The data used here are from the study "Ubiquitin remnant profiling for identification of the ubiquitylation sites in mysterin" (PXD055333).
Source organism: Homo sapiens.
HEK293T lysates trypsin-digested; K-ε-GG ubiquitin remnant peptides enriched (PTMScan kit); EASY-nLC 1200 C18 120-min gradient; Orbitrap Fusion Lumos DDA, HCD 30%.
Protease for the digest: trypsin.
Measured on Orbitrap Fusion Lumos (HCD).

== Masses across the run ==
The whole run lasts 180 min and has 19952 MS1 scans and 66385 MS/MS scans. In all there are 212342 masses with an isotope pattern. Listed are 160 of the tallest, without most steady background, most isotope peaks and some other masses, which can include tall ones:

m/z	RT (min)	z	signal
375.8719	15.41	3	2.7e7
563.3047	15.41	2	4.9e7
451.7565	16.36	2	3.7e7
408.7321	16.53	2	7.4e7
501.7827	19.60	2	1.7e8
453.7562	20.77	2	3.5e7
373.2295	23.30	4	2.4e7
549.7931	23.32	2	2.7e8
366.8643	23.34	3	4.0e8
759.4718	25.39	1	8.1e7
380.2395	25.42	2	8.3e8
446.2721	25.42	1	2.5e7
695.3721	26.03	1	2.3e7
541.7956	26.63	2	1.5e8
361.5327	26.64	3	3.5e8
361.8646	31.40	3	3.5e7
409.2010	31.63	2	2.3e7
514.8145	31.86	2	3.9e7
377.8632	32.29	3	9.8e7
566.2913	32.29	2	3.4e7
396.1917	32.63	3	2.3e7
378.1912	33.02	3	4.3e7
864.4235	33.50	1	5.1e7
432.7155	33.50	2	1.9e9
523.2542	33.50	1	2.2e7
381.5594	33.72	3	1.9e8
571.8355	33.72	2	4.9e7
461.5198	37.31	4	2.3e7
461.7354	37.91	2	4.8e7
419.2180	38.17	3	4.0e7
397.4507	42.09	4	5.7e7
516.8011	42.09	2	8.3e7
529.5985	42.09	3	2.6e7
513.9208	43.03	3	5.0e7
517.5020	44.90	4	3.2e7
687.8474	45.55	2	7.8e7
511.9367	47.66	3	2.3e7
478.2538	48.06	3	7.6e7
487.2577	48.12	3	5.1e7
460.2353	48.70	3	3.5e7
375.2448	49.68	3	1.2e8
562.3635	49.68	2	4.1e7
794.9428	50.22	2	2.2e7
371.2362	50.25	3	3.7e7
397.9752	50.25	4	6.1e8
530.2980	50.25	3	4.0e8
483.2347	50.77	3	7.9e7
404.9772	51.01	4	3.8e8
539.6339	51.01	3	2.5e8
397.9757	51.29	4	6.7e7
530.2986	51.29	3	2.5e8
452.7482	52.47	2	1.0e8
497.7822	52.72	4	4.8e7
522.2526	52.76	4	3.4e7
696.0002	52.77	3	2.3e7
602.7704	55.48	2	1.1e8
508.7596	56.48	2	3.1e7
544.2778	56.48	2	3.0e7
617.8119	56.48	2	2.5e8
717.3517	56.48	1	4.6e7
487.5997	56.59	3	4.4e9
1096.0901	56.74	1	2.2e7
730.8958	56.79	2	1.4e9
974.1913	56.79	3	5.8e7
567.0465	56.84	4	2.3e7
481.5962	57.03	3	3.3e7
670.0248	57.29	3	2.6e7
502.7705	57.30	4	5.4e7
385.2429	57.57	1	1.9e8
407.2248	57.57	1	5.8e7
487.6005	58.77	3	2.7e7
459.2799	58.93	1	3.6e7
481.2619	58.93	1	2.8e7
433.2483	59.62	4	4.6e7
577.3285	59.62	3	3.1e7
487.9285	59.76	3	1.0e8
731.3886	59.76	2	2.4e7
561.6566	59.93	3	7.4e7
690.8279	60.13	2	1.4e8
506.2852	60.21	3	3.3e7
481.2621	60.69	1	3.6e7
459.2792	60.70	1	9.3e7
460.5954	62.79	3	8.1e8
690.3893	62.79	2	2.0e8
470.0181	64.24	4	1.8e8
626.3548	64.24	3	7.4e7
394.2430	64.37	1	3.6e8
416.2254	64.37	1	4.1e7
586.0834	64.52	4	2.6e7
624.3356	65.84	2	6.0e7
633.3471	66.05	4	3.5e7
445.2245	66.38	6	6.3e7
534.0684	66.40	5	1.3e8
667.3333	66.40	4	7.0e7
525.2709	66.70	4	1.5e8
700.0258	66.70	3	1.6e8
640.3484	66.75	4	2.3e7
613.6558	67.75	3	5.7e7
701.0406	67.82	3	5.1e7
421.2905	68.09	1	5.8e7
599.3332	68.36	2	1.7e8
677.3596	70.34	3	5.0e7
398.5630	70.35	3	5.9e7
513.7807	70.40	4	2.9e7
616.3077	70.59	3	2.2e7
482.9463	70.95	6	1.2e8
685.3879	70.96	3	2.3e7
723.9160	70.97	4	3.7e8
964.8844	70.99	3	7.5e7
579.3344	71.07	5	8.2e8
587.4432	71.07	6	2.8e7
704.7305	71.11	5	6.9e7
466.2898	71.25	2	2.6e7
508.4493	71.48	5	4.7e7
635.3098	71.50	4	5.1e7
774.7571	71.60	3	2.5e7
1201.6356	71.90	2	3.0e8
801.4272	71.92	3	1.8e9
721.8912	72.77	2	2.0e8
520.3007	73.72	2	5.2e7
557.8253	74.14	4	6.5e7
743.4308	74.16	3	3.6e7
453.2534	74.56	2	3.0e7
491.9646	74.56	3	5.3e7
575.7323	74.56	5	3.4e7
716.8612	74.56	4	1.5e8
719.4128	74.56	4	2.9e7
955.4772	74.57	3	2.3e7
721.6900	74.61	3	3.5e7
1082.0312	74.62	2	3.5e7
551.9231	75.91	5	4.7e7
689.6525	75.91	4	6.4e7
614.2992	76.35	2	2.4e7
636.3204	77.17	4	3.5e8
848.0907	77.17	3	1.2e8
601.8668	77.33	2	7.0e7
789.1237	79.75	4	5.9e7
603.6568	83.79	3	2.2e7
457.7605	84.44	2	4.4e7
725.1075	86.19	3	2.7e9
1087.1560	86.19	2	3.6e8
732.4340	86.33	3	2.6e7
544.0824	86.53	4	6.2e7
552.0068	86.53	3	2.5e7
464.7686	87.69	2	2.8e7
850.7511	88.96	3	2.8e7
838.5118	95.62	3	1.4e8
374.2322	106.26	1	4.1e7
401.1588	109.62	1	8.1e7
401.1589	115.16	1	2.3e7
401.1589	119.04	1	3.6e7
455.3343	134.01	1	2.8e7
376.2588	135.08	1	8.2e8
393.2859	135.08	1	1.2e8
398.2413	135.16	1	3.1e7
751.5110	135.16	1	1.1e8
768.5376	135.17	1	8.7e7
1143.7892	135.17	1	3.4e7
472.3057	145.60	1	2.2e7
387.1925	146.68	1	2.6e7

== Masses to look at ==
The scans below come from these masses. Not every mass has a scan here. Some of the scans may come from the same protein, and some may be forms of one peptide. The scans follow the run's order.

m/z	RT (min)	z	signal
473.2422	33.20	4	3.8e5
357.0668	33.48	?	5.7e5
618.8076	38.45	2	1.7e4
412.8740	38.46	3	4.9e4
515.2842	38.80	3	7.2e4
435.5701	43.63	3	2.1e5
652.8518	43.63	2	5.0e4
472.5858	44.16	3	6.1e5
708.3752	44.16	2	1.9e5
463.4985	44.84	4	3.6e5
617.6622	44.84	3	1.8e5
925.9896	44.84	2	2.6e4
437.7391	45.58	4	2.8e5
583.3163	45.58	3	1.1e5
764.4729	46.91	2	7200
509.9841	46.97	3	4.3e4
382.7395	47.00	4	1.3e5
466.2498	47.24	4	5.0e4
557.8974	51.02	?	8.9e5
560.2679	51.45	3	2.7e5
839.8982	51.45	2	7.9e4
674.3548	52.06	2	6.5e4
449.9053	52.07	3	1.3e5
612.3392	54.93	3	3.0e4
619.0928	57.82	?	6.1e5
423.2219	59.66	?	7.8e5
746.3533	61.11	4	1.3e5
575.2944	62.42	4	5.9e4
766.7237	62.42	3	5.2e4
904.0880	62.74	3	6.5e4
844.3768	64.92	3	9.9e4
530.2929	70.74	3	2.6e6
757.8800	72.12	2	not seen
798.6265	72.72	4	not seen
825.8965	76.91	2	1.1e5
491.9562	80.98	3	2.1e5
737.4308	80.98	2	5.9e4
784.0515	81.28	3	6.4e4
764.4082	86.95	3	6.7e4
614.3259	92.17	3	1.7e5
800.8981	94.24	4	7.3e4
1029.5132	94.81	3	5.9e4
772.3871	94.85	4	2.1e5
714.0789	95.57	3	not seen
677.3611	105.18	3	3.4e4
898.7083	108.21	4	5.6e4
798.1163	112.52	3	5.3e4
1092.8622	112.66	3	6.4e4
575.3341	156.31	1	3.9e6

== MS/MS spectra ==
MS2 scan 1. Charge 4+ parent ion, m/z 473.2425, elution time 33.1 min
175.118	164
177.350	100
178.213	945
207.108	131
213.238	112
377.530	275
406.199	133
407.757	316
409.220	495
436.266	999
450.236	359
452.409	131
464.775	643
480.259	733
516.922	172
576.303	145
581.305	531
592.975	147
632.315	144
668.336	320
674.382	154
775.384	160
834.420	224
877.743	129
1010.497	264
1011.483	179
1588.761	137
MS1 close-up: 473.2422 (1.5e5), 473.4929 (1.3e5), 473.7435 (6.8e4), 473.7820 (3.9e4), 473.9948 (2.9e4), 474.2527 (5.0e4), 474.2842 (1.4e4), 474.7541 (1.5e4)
Rank 1: KVAHSDK[GG]PGSTSTASFR
How sure: 65%
Runners-up: K[GG]VAHSDKPGSTSTASFR 25%
The fragments leave the site open.
Protein: Vesicle-associated membrane protein-associated protein A (VAPA, Q9P0L0)
Marked peaks under the best match: 175.118 [y1] | 409.220 [y3] | 436.266 [b4] | 480.259 [y4] | 581.305 [y5] | 668.336 [y6] | 1010.497 [y10]

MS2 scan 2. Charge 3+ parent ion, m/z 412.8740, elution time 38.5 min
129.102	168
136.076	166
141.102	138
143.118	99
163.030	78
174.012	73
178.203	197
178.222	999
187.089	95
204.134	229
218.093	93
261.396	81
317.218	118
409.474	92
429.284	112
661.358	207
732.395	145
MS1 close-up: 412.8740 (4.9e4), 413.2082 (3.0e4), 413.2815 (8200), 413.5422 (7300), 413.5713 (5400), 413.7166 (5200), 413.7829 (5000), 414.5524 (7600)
Rank 1: MMK[GG]AGGTEIGK
How sure: 90%
Runners-up: none in contention
Protein: Zinc finger Ran-binding domain-containing protein 2 (ZRANB2, O95218)
Marked peaks: 129.102 [y1-H2O] | 204.134 [y2] | 317.218 [y3] | 661.358 [y7] | 732.395 [y8]

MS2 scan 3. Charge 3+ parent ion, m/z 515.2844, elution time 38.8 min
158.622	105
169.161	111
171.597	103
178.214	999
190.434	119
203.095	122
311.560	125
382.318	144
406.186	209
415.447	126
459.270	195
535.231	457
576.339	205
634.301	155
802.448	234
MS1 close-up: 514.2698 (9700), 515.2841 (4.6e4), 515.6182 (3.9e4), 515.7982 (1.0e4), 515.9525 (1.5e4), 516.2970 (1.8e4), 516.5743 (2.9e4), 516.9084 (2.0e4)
Rank 1: KALLQK[GG]NVEC[Carbamidomethyl]AR
How sure: 45%
Runners-up: K[GG]ALLQKNVEC[Carbamidomethyl]AR 40%
The fragments leave the site open.
Protein: Charged multivesicular body protein 1a (CHMP1A, Q9HD42)
Marked peaks under the best match: 406.186 [y3] | 535.231 [y4] | 634.301 [y5]

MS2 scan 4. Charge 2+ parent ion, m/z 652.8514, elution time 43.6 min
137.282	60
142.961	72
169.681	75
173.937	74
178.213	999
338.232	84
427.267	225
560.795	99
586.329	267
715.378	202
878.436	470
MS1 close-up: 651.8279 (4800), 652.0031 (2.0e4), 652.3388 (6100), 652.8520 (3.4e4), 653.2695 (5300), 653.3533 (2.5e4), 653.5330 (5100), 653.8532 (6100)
Rank 1: ALK[GG]YEPTNVR
How sure: 90%
Runners-up: none in contention
Protein: General transcription factor 3C polypeptide 3 (GTF3C3, Q9Y5Q9)
Marked peaks: 427.267 [b3] | 560.795 [y8++] | 586.329 [y5] | 715.378 [y6] | 878.436 [y7]

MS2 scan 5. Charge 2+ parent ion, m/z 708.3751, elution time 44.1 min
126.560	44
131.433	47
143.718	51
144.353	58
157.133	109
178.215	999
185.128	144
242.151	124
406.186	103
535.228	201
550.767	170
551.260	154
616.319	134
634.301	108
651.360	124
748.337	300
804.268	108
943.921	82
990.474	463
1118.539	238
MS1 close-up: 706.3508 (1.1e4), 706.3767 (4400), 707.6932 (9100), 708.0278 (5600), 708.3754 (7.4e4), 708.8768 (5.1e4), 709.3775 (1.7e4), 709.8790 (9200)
Rank 1: ALLQK[GG]NVEC[Carbamidomethyl]AR
How sure: 99%
Runners-up: none in contention
Protein: Charged multivesicular body protein 1a (CHMP1A, Q9HD42)
Marked peaks: 157.133 [a2] | 185.128 [b2] | 242.151 [internal-LQ] | 406.186 [y3] | 535.228 [y4] | 550.767 [y8-H2O++] | 551.260 [y8-NH3++] | 616.319 [y9++] | 634.301 [y5] | 748.337 [y6] | 990.474 [y7] | 1118.539 [y8]

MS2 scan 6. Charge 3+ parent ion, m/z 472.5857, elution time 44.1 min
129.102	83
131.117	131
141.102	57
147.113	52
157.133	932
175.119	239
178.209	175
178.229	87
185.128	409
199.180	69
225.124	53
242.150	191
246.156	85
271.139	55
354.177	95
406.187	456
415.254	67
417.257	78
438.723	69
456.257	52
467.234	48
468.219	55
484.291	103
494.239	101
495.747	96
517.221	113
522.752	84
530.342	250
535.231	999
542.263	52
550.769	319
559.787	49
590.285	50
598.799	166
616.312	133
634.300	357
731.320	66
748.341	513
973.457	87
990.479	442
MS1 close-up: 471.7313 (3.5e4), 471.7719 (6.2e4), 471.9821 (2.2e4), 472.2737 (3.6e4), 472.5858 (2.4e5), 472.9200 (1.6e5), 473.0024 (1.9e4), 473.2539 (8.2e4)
The same neutral mass as scan 5, in a different charge state and at about the same time. Shared peaks include scan 5's b2, y3, y4, y5, y6, y7 and y9++.
Rank 1: ALLQK[GG]NVEC[Carbamidomethyl]AR
How sure: 99%
Runners-up: none in contention
Protein: Charged multivesicular body protein 1a (CHMP1A, Q9HD42)
Marked peaks: 157.133 [a2] | 175.119 [y1] | 185.128 [b2] | 242.150 [internal-LQ] | 246.156 [y2] | 406.187 [y3] | 456.257 [internal-K[GG]NV] | 484.291 [internal-LQK[GG]] | 495.747 [y7++] | 517.221 [y4-H2O] | 535.231 [y4] | 550.769 [y8-H2O++] | 616.312 [y9++] | 634.300 [y5] | 731.320 [y6-NH3] | 748.341 [y6] | 973.457 [y7-NH3] | 990.479 [y7]

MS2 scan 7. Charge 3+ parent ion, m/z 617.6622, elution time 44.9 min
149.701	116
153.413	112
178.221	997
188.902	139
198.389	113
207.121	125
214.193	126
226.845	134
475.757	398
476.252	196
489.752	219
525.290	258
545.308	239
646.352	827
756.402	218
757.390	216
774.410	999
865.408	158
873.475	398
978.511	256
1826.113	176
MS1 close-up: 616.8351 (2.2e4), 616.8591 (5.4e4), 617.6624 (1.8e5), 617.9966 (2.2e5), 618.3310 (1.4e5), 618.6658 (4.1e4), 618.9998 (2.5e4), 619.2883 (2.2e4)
Rank 1: LEGHK[GG]EGIVQTEQIR
How sure: 90%
Runners-up: none in contention
Protein: Parafibromin (CDC73, Q6P1J9)
Marked peaks: 489.752 [b8++] | 545.308 [y4] | 646.352 [y5] | 756.402 [y6-H2O] | 757.390 [y6-NH3] | 774.410 [y6] | 865.408 [b7] | 873.475 [y7] | 978.511 [b8]

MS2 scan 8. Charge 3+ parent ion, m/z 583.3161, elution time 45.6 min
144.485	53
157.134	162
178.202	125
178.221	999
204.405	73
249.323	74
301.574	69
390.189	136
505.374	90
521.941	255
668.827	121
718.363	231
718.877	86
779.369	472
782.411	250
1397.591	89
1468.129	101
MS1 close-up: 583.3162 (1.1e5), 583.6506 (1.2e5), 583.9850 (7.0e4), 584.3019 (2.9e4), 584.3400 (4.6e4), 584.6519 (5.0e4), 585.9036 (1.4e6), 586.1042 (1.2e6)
Rank 1: AIKVEQATKPSFESGR
How sure: 90%
Runners-up: none in contention
Protein: RNA-binding motif protein, X chromosome (RBMX, P38159)
Marked peaks: 157.134 [a2] | 390.189 [y7++] | 521.941 [y14+++] | 668.827 [y12++] | 718.363 [y13++] | 779.369 [y7] | 782.411 [y14++]

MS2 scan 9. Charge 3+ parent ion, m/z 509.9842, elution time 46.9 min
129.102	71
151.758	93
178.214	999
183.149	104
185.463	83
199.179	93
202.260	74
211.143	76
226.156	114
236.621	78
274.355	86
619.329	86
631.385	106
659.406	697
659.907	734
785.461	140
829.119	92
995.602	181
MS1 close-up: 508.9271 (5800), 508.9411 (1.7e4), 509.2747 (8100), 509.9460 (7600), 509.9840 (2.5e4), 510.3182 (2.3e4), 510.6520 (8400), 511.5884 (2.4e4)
Rank 1: LPPPKPLPGTLK[GG]R
How sure: 90%
Runners-up: none in contention
Protein: Disintegrin and metalloproteinase domain-containing protein 10 (ADAM10, O14672)
Marked peaks: 183.149 [a2] | 211.143 [b2] | 631.385 [y4] | 659.406 [y11++] | 659.907 [y11++ isotope] | 785.461 [y6] | 995.602 [y8]

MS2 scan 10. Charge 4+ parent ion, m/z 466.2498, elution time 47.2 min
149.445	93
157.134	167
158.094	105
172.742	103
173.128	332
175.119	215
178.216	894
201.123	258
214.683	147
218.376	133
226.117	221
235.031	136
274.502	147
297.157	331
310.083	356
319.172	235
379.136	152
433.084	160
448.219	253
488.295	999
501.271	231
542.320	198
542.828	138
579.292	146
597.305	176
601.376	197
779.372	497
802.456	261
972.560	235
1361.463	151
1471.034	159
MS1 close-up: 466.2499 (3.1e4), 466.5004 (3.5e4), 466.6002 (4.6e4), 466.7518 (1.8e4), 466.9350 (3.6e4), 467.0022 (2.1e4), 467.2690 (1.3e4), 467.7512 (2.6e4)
Rank 1: AIKVEQATK[GG]PSFESGR
How sure: 70%
Runners-up: AIK[GG]VEQATKPSFESGR 20%
The fragments leave the site open.
Protein: RNA-binding motif protein, X chromosome (RBMX, P38159)
Marked peaks under the best match: 157.134 [a2] | 158.094 [y1-NH3] | 175.119 [y1] | 319.172 [y3] | 448.219 [y4] | 542.320 [b9++] | 597.305 [y10++] | 779.372 [y7]

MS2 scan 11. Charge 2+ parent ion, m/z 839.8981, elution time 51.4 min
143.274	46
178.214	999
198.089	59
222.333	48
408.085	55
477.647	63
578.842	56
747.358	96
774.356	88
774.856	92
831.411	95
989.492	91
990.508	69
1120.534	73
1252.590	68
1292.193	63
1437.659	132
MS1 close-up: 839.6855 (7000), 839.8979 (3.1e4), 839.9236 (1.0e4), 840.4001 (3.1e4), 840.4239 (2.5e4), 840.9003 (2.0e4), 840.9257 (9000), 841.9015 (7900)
Rank 1: LQGEMMK[GG]LSEENR
How sure: 90%
Runners-up: none in contention
Protein: Vesicle-associated membrane protein-associated protein A (VAPA, Q9P0L0)
Marked peaks: 747.358 [y6] | 774.356 [y12-H2O++] | 774.856 [y12-NH3++] | 989.492 [y7] | 1120.534 [y8] | 1437.659 [y11]

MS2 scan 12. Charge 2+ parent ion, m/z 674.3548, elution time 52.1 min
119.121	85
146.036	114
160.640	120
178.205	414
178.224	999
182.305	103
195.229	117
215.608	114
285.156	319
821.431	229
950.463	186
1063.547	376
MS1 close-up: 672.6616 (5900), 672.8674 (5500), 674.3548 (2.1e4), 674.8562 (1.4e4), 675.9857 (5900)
Rank 1: NAVLEADFAK[GG]R
How sure: 90%
Runners-up: none in contention
Protein: Proteasome subunit beta type-7 (PSMB7, Q99436)
Marked peaks: 285.156 [b3] | 821.431 [y6] | 950.463 [y7] | 1063.547 [y8]

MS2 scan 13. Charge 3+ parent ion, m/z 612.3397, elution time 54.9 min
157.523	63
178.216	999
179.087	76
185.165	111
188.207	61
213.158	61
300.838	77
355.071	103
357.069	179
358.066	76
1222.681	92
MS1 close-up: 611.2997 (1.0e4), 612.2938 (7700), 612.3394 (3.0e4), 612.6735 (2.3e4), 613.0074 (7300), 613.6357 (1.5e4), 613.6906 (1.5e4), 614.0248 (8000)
Rank 1: IVNSAQTGSFK[GG]QLTVK
How sure: 55%
Runners-up: other 45%
Protein: ATP synthase F(0) complex subunit g, mitochondrial (ATP5MG, O75964), if the peptide is right
Marked peaks: 185.165 [a2] | 213.158 [b2] | 1222.681 [y10]

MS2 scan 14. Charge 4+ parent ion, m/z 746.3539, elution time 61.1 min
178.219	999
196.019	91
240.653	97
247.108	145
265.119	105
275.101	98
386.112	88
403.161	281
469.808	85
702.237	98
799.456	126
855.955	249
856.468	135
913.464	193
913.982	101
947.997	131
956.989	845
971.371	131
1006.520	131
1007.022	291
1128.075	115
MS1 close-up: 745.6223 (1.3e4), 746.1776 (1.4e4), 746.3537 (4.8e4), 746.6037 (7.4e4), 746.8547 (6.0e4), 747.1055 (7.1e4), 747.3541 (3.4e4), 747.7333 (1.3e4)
Rank 1: EYQFC[Carbamidomethyl]DGAVSDDLSIHSK[GG]QIEGNKK
How sure: 30%
Runners-up: EYQFC[Carbamidomethyl]DGAVSDDLSIHSKQIEGNK[GG]K 30%; other 40%
The fragments leave the site open.
Protein: Zinc finger MYM-type protein 1 (ZMYM1, Q5SVZ6), if the peptide is right
Marked peaks under the best match: 265.119 [a2] | 275.101 [b2-H2O] | 403.161 [b3-H2O] | 855.955 [y14++] | 913.464 [y15++] | 947.997 [y16-H2O++] | 956.989 [y16++] | 971.371 [b8] | 1006.520 [y17++] | 1007.022 [y17++ isotope] | 1128.075 [y20++]

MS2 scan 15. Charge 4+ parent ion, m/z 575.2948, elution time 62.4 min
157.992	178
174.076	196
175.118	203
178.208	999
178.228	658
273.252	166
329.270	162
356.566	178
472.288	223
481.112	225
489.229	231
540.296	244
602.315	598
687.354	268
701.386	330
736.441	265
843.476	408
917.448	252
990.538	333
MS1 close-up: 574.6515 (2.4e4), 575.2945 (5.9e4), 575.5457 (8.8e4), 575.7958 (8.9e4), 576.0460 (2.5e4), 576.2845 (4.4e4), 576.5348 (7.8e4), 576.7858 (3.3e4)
Rank 1: KSSGEIVYC[Carbamidomethyl]GQVFEK[GG]SPLR
How sure: 90%
Runners-up: none in contention
Protein: Large ribosomal subunit protein eL20 (RPL18A, Q02543)
Marked peaks: 175.118 [y1] | 472.288 [y4] | 489.229 [b5] | 602.315 [b6] | 701.386 [b7] | 843.476 [y6] | 990.538 [y7]

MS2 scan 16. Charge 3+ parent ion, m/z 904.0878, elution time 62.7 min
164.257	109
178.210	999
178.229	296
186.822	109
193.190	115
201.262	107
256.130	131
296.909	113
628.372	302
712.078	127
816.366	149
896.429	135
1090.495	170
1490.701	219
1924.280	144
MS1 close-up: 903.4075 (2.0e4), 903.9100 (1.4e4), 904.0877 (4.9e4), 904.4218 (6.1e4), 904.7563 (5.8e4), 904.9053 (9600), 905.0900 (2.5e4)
Rank 1: SSVQEEC[Carbamidomethyl]VSTISSSK[GG]DEDPLAATR
How sure: 60%
Runners-up: other 40%
Protein: tRNA methyltransferase 10 homolog C (TRMT10C, Q7L0Y3), if the peptide is right
Marked peaks: 256.130 [b3-H2O] | 628.372 [y6] | 896.429 [y16++] | 1090.495 [y19++] | 1490.701 [y13]

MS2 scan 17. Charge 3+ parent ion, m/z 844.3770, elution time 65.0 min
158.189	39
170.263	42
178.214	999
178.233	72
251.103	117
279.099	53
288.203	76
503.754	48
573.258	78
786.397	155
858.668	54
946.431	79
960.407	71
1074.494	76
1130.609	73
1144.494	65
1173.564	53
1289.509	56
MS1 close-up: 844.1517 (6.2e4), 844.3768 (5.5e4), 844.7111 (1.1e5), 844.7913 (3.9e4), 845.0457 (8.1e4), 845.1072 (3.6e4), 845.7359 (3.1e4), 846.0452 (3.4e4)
Rank 1: DYDAMGSQTK[GG]FVQC[Carbamidomethyl]PDGELQK
How sure: 90%
Runners-up: none in contention
Protein: RuvB-like 2 (RUVBL2, Q9Y230)
Marked peaks: 251.103 [a2] | 279.099 [b2] | 786.397 [y7] | 946.431 [y8] | 1074.494 [y9] | 1173.564 [y10]

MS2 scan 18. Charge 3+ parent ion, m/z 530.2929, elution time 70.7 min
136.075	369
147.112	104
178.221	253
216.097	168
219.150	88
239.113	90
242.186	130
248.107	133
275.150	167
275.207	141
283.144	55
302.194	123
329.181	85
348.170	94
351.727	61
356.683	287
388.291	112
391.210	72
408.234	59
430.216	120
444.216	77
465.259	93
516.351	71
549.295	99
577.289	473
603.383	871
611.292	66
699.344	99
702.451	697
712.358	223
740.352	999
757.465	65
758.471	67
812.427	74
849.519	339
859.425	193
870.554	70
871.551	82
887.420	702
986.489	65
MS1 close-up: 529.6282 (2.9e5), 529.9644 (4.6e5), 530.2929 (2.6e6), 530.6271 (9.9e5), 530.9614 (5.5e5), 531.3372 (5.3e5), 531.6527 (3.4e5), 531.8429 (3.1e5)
Rank 1: SRFWYFVSQLKK
How sure: 99%
Runners-up: none in contention
Protein: Large ribosomal subunit protein eL20 (RPL18A, Q02543)
Marked peaks: 136.075 [immonium Y] | 147.112 [y1] | 216.097 [internal-SQ] | 242.186 [internal-LK] | 275.207 [y2] | 302.194 [y5++] | 329.181 [internal-SQL] | 351.727 [y6++] | 388.291 [y3] | 391.210 [b3] | 444.216 [b6++] | 516.351 [y4] | 549.295 [a4] | 577.289 [b4] | 603.383 [y5] | 702.451 [y6] | 712.358 [a5] | 740.352 [b5] | 849.519 [y7] | 859.425 [a6] | 887.420 [b6] | 986.489 [b7]

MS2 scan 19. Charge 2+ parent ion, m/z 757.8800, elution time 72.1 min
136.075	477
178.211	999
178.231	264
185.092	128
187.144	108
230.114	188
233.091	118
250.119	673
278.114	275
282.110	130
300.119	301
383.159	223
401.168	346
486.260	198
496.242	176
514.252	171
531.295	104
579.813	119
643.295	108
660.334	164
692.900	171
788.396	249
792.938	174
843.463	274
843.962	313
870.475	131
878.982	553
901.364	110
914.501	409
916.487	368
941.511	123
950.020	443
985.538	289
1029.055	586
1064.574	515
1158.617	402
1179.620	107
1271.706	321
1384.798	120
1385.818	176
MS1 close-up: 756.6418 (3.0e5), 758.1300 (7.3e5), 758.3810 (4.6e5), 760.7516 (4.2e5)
Rank 1: unidentified

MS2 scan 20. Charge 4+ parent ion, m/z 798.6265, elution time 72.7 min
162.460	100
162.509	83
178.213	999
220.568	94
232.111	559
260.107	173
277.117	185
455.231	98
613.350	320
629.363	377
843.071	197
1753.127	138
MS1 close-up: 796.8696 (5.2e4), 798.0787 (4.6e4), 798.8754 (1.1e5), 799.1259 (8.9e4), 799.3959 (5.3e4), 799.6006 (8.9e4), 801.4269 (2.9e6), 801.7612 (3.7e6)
Rank 1: C[Carbamidomethyl]VFEMPNENDKLNDMEPSK[GG]AVPLNASK
How sure: 55%
Runners-up: other 45%
Protein: Vesicle-associated membrane protein-associated protein A (VAPA, Q9P0L0), if the peptide is right
Marked peaks: 232.111 [a2] | 260.107 [b2] | 277.117 [internal-FE] | 613.350 [y11++] | 629.363 [y6]

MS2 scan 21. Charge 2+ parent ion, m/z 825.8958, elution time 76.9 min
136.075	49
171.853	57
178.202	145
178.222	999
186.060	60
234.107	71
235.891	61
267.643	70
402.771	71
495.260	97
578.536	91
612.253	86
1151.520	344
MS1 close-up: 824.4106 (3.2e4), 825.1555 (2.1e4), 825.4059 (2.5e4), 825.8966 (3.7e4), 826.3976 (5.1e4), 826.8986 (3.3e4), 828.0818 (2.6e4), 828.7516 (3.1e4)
Rank 1: EGITVYSMQFGGYAK
How sure: 60%
Runners-up: other 40%
Protein: Heme-binding protein 1 (HEBP1, Q9NRV9), if the peptide is right
Marked peaks: 136.075 [immonium Y] | 495.260 [y5] | 1151.520 [y10]

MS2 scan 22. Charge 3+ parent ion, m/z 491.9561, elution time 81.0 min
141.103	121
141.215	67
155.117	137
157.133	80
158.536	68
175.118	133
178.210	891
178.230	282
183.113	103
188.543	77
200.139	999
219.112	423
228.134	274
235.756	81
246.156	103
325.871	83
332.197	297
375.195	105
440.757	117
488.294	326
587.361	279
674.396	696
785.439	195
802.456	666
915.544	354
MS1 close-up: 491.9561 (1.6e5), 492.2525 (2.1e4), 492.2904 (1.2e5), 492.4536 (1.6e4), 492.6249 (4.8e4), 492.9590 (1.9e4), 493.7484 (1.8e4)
Rank 1: NIFAILQSVK[GG]AR
How sure: 99%
Runners-up: none in contention
Protein: Parafibromin (CDC73, Q6P1J9)
Marked peaks: 175.118 [y1] | 200.139 [a2] | 219.112 [internal-FA] | 228.134 [b2] | 246.156 [y2] | 332.197 [internal-IFA] | 488.294 [y3] | 587.361 [y4] | 674.396 [y5] | 802.456 [y6] | 915.544 [y7]

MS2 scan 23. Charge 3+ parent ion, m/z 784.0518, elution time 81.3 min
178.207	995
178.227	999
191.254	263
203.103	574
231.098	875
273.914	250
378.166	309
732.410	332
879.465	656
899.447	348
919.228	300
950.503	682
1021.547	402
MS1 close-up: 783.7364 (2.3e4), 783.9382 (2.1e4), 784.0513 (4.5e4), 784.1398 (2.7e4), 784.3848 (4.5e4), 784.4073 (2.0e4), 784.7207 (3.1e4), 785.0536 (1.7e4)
Rank 1: TEFLSFM[Oxidation]NTELAAFTK[GG]NQK
How sure: 90%
Runners-up: none in contention
Protein: Protein S100-A11 (S100A11, P31949)
Marked peaks: 203.103 [a2] | 231.098 [b2] | 378.166 [b3] | 732.410 [y5] | 879.465 [y6] | 950.503 [y7] | 1021.547 [y8]

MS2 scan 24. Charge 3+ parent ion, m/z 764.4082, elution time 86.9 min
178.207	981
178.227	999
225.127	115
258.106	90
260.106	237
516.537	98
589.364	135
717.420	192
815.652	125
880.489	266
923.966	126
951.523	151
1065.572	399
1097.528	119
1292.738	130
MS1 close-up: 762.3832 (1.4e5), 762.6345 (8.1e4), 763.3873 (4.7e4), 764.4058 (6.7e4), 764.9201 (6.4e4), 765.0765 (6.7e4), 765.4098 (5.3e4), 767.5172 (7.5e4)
Rank 1: MQLQQELELLNAYQSK[GG]IK
How sure: 90%
Runners-up: none in contention
Protein: Serine/threonine-protein kinase TAO1 (TAOK1, Q7L7X3)
Marked peaks: 260.106 [b2] | 589.364 [y4] | 717.420 [y5] | 880.489 [y6] | 951.523 [y7] | 1065.572 [y8]

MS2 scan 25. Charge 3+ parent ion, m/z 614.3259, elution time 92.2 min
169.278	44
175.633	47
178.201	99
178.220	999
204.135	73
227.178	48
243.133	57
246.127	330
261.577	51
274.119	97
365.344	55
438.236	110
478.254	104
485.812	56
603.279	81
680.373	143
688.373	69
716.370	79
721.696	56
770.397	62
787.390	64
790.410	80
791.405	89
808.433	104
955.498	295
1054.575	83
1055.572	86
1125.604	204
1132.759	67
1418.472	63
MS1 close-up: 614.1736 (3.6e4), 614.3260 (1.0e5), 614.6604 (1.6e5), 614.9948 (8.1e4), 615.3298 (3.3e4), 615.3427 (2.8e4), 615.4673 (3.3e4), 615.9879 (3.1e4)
Rank 1: C[Carbamidomethyl]IESLIAVFQK[GG]YAGK
How sure: 99%
Runners-up: none in contention
Protein: Protein S100-A11 (S100A11, P31949)
Marked peaks: 204.135 [y2] | 227.178 [internal-LI] | 243.133 [internal-IE] | 246.127 [a2] | 274.119 [b2] | 438.236 [y4] | 478.254 [y7++] | 603.279 [b5] | 680.373 [y5] | 688.373 [a6] | 716.370 [b6] | 787.390 [b7] | 791.405 [y6-NH3] | 808.433 [y6] | 955.498 [y7] | 1054.575 [y8] | 1055.572 [y8 isotope] | 1125.604 [y9]

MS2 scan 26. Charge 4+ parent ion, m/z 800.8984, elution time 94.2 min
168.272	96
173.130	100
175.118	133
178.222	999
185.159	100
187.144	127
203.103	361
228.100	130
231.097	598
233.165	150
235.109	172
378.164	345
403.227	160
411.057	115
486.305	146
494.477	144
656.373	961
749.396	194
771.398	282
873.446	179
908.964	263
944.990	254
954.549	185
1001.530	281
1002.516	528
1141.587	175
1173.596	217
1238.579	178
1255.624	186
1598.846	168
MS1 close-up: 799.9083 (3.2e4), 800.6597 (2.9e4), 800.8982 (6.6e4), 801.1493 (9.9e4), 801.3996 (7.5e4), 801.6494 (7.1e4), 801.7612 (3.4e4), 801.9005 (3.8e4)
Rank 1: TEFLSFMNTELAAFTK[GG]NQK[GG]DPGVLDR
How sure: 35%
Runners-up: other 65%
Protein: Protein S100-A11 (S100A11, P31949), if the peptide is right
Marked peaks: 175.118 [y1] | 203.103 [a2] | 231.097 [b2] | 235.109 [internal-SF] | 378.164 [b3] | 403.227 [y3] | 656.373 [y6] | 749.396 [y11++] | 771.398 [y7] | 873.446 [y13++] | 908.964 [y14++] | 1141.587 [y9] | 1255.624 [y10]

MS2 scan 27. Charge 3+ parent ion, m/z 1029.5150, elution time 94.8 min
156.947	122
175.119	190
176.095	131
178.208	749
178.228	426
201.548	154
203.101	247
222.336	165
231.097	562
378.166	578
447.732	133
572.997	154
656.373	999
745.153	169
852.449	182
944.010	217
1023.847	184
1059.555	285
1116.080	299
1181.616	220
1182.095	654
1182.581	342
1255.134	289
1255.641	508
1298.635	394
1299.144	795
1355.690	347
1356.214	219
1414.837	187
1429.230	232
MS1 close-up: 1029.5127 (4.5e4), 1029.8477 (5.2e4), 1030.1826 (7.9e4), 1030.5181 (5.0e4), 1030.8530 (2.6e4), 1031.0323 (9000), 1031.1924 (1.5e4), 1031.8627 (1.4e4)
Rank 1: TEFLSFMNTELAAFTKNQK[GG]DPGVLDR
How sure: 85%
Runners-up: TEFLSFMNTELAAFTK[GG]NQKDPGVLDR 5%
The fragments leave the site open.
Protein: Protein S100-A11 (S100A11, P31949)
Marked peaks under the best match: 175.119 [y1] | 203.101 [a2] | 231.097 [b2] | 378.166 [b3] | 656.373 [y6] | 944.010 [y16++] | 1023.847 [p-NH3+++] | 1116.080 [y19++] | 1255.134 [y21++] | 1255.641 [y10] | 1298.635 [y22++] | 1299.144 [y22++ isotope]

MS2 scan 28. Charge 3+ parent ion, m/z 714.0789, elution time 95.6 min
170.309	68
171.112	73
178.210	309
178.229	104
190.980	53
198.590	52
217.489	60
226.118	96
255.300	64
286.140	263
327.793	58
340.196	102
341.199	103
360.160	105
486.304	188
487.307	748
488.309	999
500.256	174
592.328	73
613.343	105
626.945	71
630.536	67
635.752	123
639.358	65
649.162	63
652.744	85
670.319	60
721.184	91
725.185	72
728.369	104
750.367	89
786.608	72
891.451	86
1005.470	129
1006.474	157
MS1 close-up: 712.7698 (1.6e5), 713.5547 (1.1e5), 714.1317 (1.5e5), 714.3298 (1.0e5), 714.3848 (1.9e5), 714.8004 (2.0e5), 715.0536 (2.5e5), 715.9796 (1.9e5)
Rank 1: no reliable match
A peptide near this m/z would explain some peaks: GLDVPQVSLIINYDLPNNR, 3+, precursor 714.05. Ions: 171.112 [b2] | 286.140 [b3] | 500.256 [y4] | 613.343 [y5] | 728.369 [y6] | 1005.470 [y8]

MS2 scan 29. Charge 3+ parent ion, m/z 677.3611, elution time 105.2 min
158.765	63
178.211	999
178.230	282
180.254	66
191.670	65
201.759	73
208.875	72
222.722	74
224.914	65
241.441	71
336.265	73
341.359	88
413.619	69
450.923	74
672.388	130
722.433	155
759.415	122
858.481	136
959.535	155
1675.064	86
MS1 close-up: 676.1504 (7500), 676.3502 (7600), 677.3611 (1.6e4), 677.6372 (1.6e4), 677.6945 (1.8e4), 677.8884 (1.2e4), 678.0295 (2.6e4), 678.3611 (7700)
Rank 1: VC[Carbamidomethyl]YIAGFFLTVSPESVLK
How sure: 60%
Runners-up: other 40%
Protein: Adenosine kinase (ADK, P55263), if the peptide is right
Marked peaks: 672.388 [y6] | 759.415 [y7] | 858.481 [y8] | 959.535 [y9]

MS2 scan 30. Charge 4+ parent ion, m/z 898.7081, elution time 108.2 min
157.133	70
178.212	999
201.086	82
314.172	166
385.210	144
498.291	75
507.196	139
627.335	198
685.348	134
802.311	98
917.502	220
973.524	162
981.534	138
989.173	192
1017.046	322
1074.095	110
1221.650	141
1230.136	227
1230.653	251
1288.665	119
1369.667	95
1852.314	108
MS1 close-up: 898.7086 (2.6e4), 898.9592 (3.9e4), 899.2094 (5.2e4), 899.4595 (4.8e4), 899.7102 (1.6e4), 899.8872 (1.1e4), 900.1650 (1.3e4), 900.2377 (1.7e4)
Rank 1: ALEALEPMYDPDTLAQDANAAQQELK[GG]LLLHR
How sure: 90%
Runners-up: none in contention
Protein: General transcription factor 3C polypeptide 3 (GTF3C3, Q9Y5Q9)
Marked peaks: 157.133 [a2] | 201.086 [internal-EA] | 314.172 [b3] | 385.210 [b4] | 498.291 [b5] | 627.335 [b6] | 917.502 [y15++] | 981.534 [y16++] | 989.173 [y25+++] | 1017.046 [y17++] | 1221.650 [y21-NH3++] | 1230.136 [y21++]

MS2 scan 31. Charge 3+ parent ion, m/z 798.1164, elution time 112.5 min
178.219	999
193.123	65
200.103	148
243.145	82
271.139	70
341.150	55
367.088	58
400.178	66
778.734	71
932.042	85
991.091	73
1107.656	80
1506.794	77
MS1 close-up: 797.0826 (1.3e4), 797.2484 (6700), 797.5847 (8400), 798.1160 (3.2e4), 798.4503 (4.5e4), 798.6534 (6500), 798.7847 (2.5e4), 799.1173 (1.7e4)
Rank 1: AAGAEPDSILKPELLSAIEK[GG]LL
How sure: 55%
Runners-up: AAGAEPDSILK[GG]PELLSAIEKLL 5%; other 40%
The fragments leave the site open.
Protein: UBX domain-containing protein 6 (UBXN6, Q9BZV1), if the peptide is right
Marked peaks under the best match: 200.103 [b3] | 243.145 [a4] | 271.139 [b4] | 400.178 [b5]

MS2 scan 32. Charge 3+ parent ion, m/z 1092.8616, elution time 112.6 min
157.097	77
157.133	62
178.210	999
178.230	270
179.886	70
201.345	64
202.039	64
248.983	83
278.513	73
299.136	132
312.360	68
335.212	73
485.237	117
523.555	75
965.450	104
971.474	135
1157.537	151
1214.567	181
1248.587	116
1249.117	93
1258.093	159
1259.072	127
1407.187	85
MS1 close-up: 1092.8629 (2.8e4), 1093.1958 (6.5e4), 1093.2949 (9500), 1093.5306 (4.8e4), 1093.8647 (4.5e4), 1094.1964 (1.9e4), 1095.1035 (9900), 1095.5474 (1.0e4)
Rank 1: not identified

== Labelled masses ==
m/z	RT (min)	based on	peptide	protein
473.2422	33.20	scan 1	KVAHSDK[GG]PGSTSTASFR (site uncertain)	VAPA
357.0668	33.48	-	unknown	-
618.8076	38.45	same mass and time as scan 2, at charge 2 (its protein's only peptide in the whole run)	MMK[GG]AGGTEIGK	ZRANB2 (rests on one peptide)
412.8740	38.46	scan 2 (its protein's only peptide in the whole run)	MMK[GG]AGGTEIGK	ZRANB2 (rests on one peptide)
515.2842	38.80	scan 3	KALLQK[GG]NVEC[Carbamidomethyl]AR (site uncertain)	CHMP1A
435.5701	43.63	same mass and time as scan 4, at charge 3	ALK[GG]YEPTNVR	GTF3C3
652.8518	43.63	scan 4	ALK[GG]YEPTNVR	GTF3C3
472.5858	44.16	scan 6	ALLQK[GG]NVEC[Carbamidomethyl]AR	CHMP1A
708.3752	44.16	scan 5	ALLQK[GG]NVEC[Carbamidomethyl]AR	CHMP1A
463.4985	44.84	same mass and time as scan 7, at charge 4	LEGHK[GG]EGIVQTEQIR	CDC73
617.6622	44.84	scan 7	LEGHK[GG]EGIVQTEQIR	CDC73
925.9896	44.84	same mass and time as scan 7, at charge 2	LEGHK[GG]EGIVQTEQIR	CDC73
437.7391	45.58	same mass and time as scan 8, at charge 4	AIKVEQATKPSFESGR	RBMX
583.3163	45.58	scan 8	AIKVEQATKPSFESGR	RBMX
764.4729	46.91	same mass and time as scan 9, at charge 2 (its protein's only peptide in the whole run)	LPPPKPLPGTLK[GG]R	ADAM10 (rests on one peptide)
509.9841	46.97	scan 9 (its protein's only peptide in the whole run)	LPPPKPLPGTLK[GG]R	ADAM10 (rests on one peptide)
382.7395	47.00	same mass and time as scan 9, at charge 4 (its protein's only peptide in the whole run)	LPPPKPLPGTLK[GG]R	ADAM10 (rests on one peptide)
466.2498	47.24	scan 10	AIKVEQATK[GG]PSFESGR (site uncertain)	RBMX
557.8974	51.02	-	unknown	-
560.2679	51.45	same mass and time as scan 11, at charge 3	LQGEMMK[GG]LSEENR	VAPA
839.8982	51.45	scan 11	LQGEMMK[GG]LSEENR	VAPA
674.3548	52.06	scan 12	NAVLEADFAK[GG]R	PSMB7
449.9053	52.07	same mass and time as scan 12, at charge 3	NAVLEADFAK[GG]R	PSMB7
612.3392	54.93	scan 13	IVNSAQTGSFK[GG]QLTVK (uncertain)	ATP5MG, if the peptide is right
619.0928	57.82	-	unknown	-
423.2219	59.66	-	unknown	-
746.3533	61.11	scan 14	EYQFC[Carbamidomethyl]DGAVSDDLSIHSK[GG]QIEGNKK (only a guess)	ZMYM1, if the peptide is right
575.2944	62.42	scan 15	KSSGEIVYC[Carbamidomethyl]GQVFEK[GG]SPLR	RPL18A
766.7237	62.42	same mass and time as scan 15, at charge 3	KSSGEIVYC[Carbamidomethyl]GQVFEK[GG]SPLR	RPL18A
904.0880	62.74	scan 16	SSVQEEC[Carbamidomethyl]VSTISSSK[GG]DEDPLAATR (uncertain)	TRMT10C, if the peptide is right
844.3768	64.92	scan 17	DYDAMGSQTK[GG]FVQC[Carbamidomethyl]PDGELQK	RUVBL2
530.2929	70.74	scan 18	SRFWYFVSQLKK	RPL18A
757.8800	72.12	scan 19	unknown	-
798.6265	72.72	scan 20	C[Carbamidomethyl]VFEMPNENDKLNDMEPSK[GG]AVPLNASK (uncertain)	VAPA, if the peptide is right
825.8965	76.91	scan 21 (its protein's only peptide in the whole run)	EGITVYSMQFGGYAK (uncertain)	HEBP1, if the peptide is right (rests on one peptide)
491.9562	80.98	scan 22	NIFAILQSVK[GG]AR	CDC73
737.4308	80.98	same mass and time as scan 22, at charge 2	NIFAILQSVK[GG]AR	CDC73
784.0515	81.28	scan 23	TEFLSFM[Oxidation]NTELAAFTK[GG]NQK	S100A11
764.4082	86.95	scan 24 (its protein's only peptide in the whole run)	MQLQQELELLNAYQSK[GG]IK	TAOK1 (rests on one peptide)
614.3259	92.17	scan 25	C[Carbamidomethyl]IESLIAVFQK[GG]YAGK	S100A11
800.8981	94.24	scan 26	TEFLSFMNTELAAFTK[GG]NQK[GG]DPGVLDR (only a guess)	S100A11, if the peptide is right
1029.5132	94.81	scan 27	TEFLSFMNTELAAFTKNQK[GG]DPGVLDR (site uncertain)	S100A11
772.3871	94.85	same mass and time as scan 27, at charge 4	TEFLSFMNTELAAFTKNQK[GG]DPGVLDR (site uncertain)	S100A11
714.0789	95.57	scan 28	unknown	-
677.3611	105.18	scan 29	VC[Carbamidomethyl]YIAGFFLTVSPESVLK (uncertain)	ADK, if the peptide is right
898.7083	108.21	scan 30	ALEALEPMYDPDTLAQDANAAQQELK[GG]LLLHR	GTF3C3
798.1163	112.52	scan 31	AAGAEPDSILKPELLSAIEK[GG]LL (uncertain)	UBXN6, if the peptide is right
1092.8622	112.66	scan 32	unknown	-
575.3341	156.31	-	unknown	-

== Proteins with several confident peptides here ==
- Scans 1 and 11: 2 peptides of Vesicle-associated membrane protein-associated protein A (VAPA, Q9P0L0). These scans cover residues 182-194 and 205-221 of its 249 residues. Scan 20 may belong here too.
- Scans 3, 5 and 6: 2 peptides of Charged multivesicular body protein 1a (CHMP1A, Q9HD42). These scans cover residues 35-46 of its 196 residues.
- Scans 4 and 30: 2 peptides of General transcription factor 3C polypeptide 3 (GTF3C3, Q9Y5Q9). These scans cover residues 243-252 and 509-539 of its 886 residues.
- Scans 7 and 22: 2 peptides of Parafibromin (CDC73, Q6P1J9). These scans cover residues 157-171 and 248-259 of its 531 residues.
- Scans 15 and 18: 2 peptides of Large ribosomal subunit protein eL20 (RPL18A, Q02543). These scans cover residues 42-53 and 56-74 of its 176 residues.
- Scans 23, 25 and 27: 3 peptides of Protein S100-A11 (S100A11, P31949). These scans cover residues 13-27 and 37-62 of its 105 residues. Scan 26 may belong here too.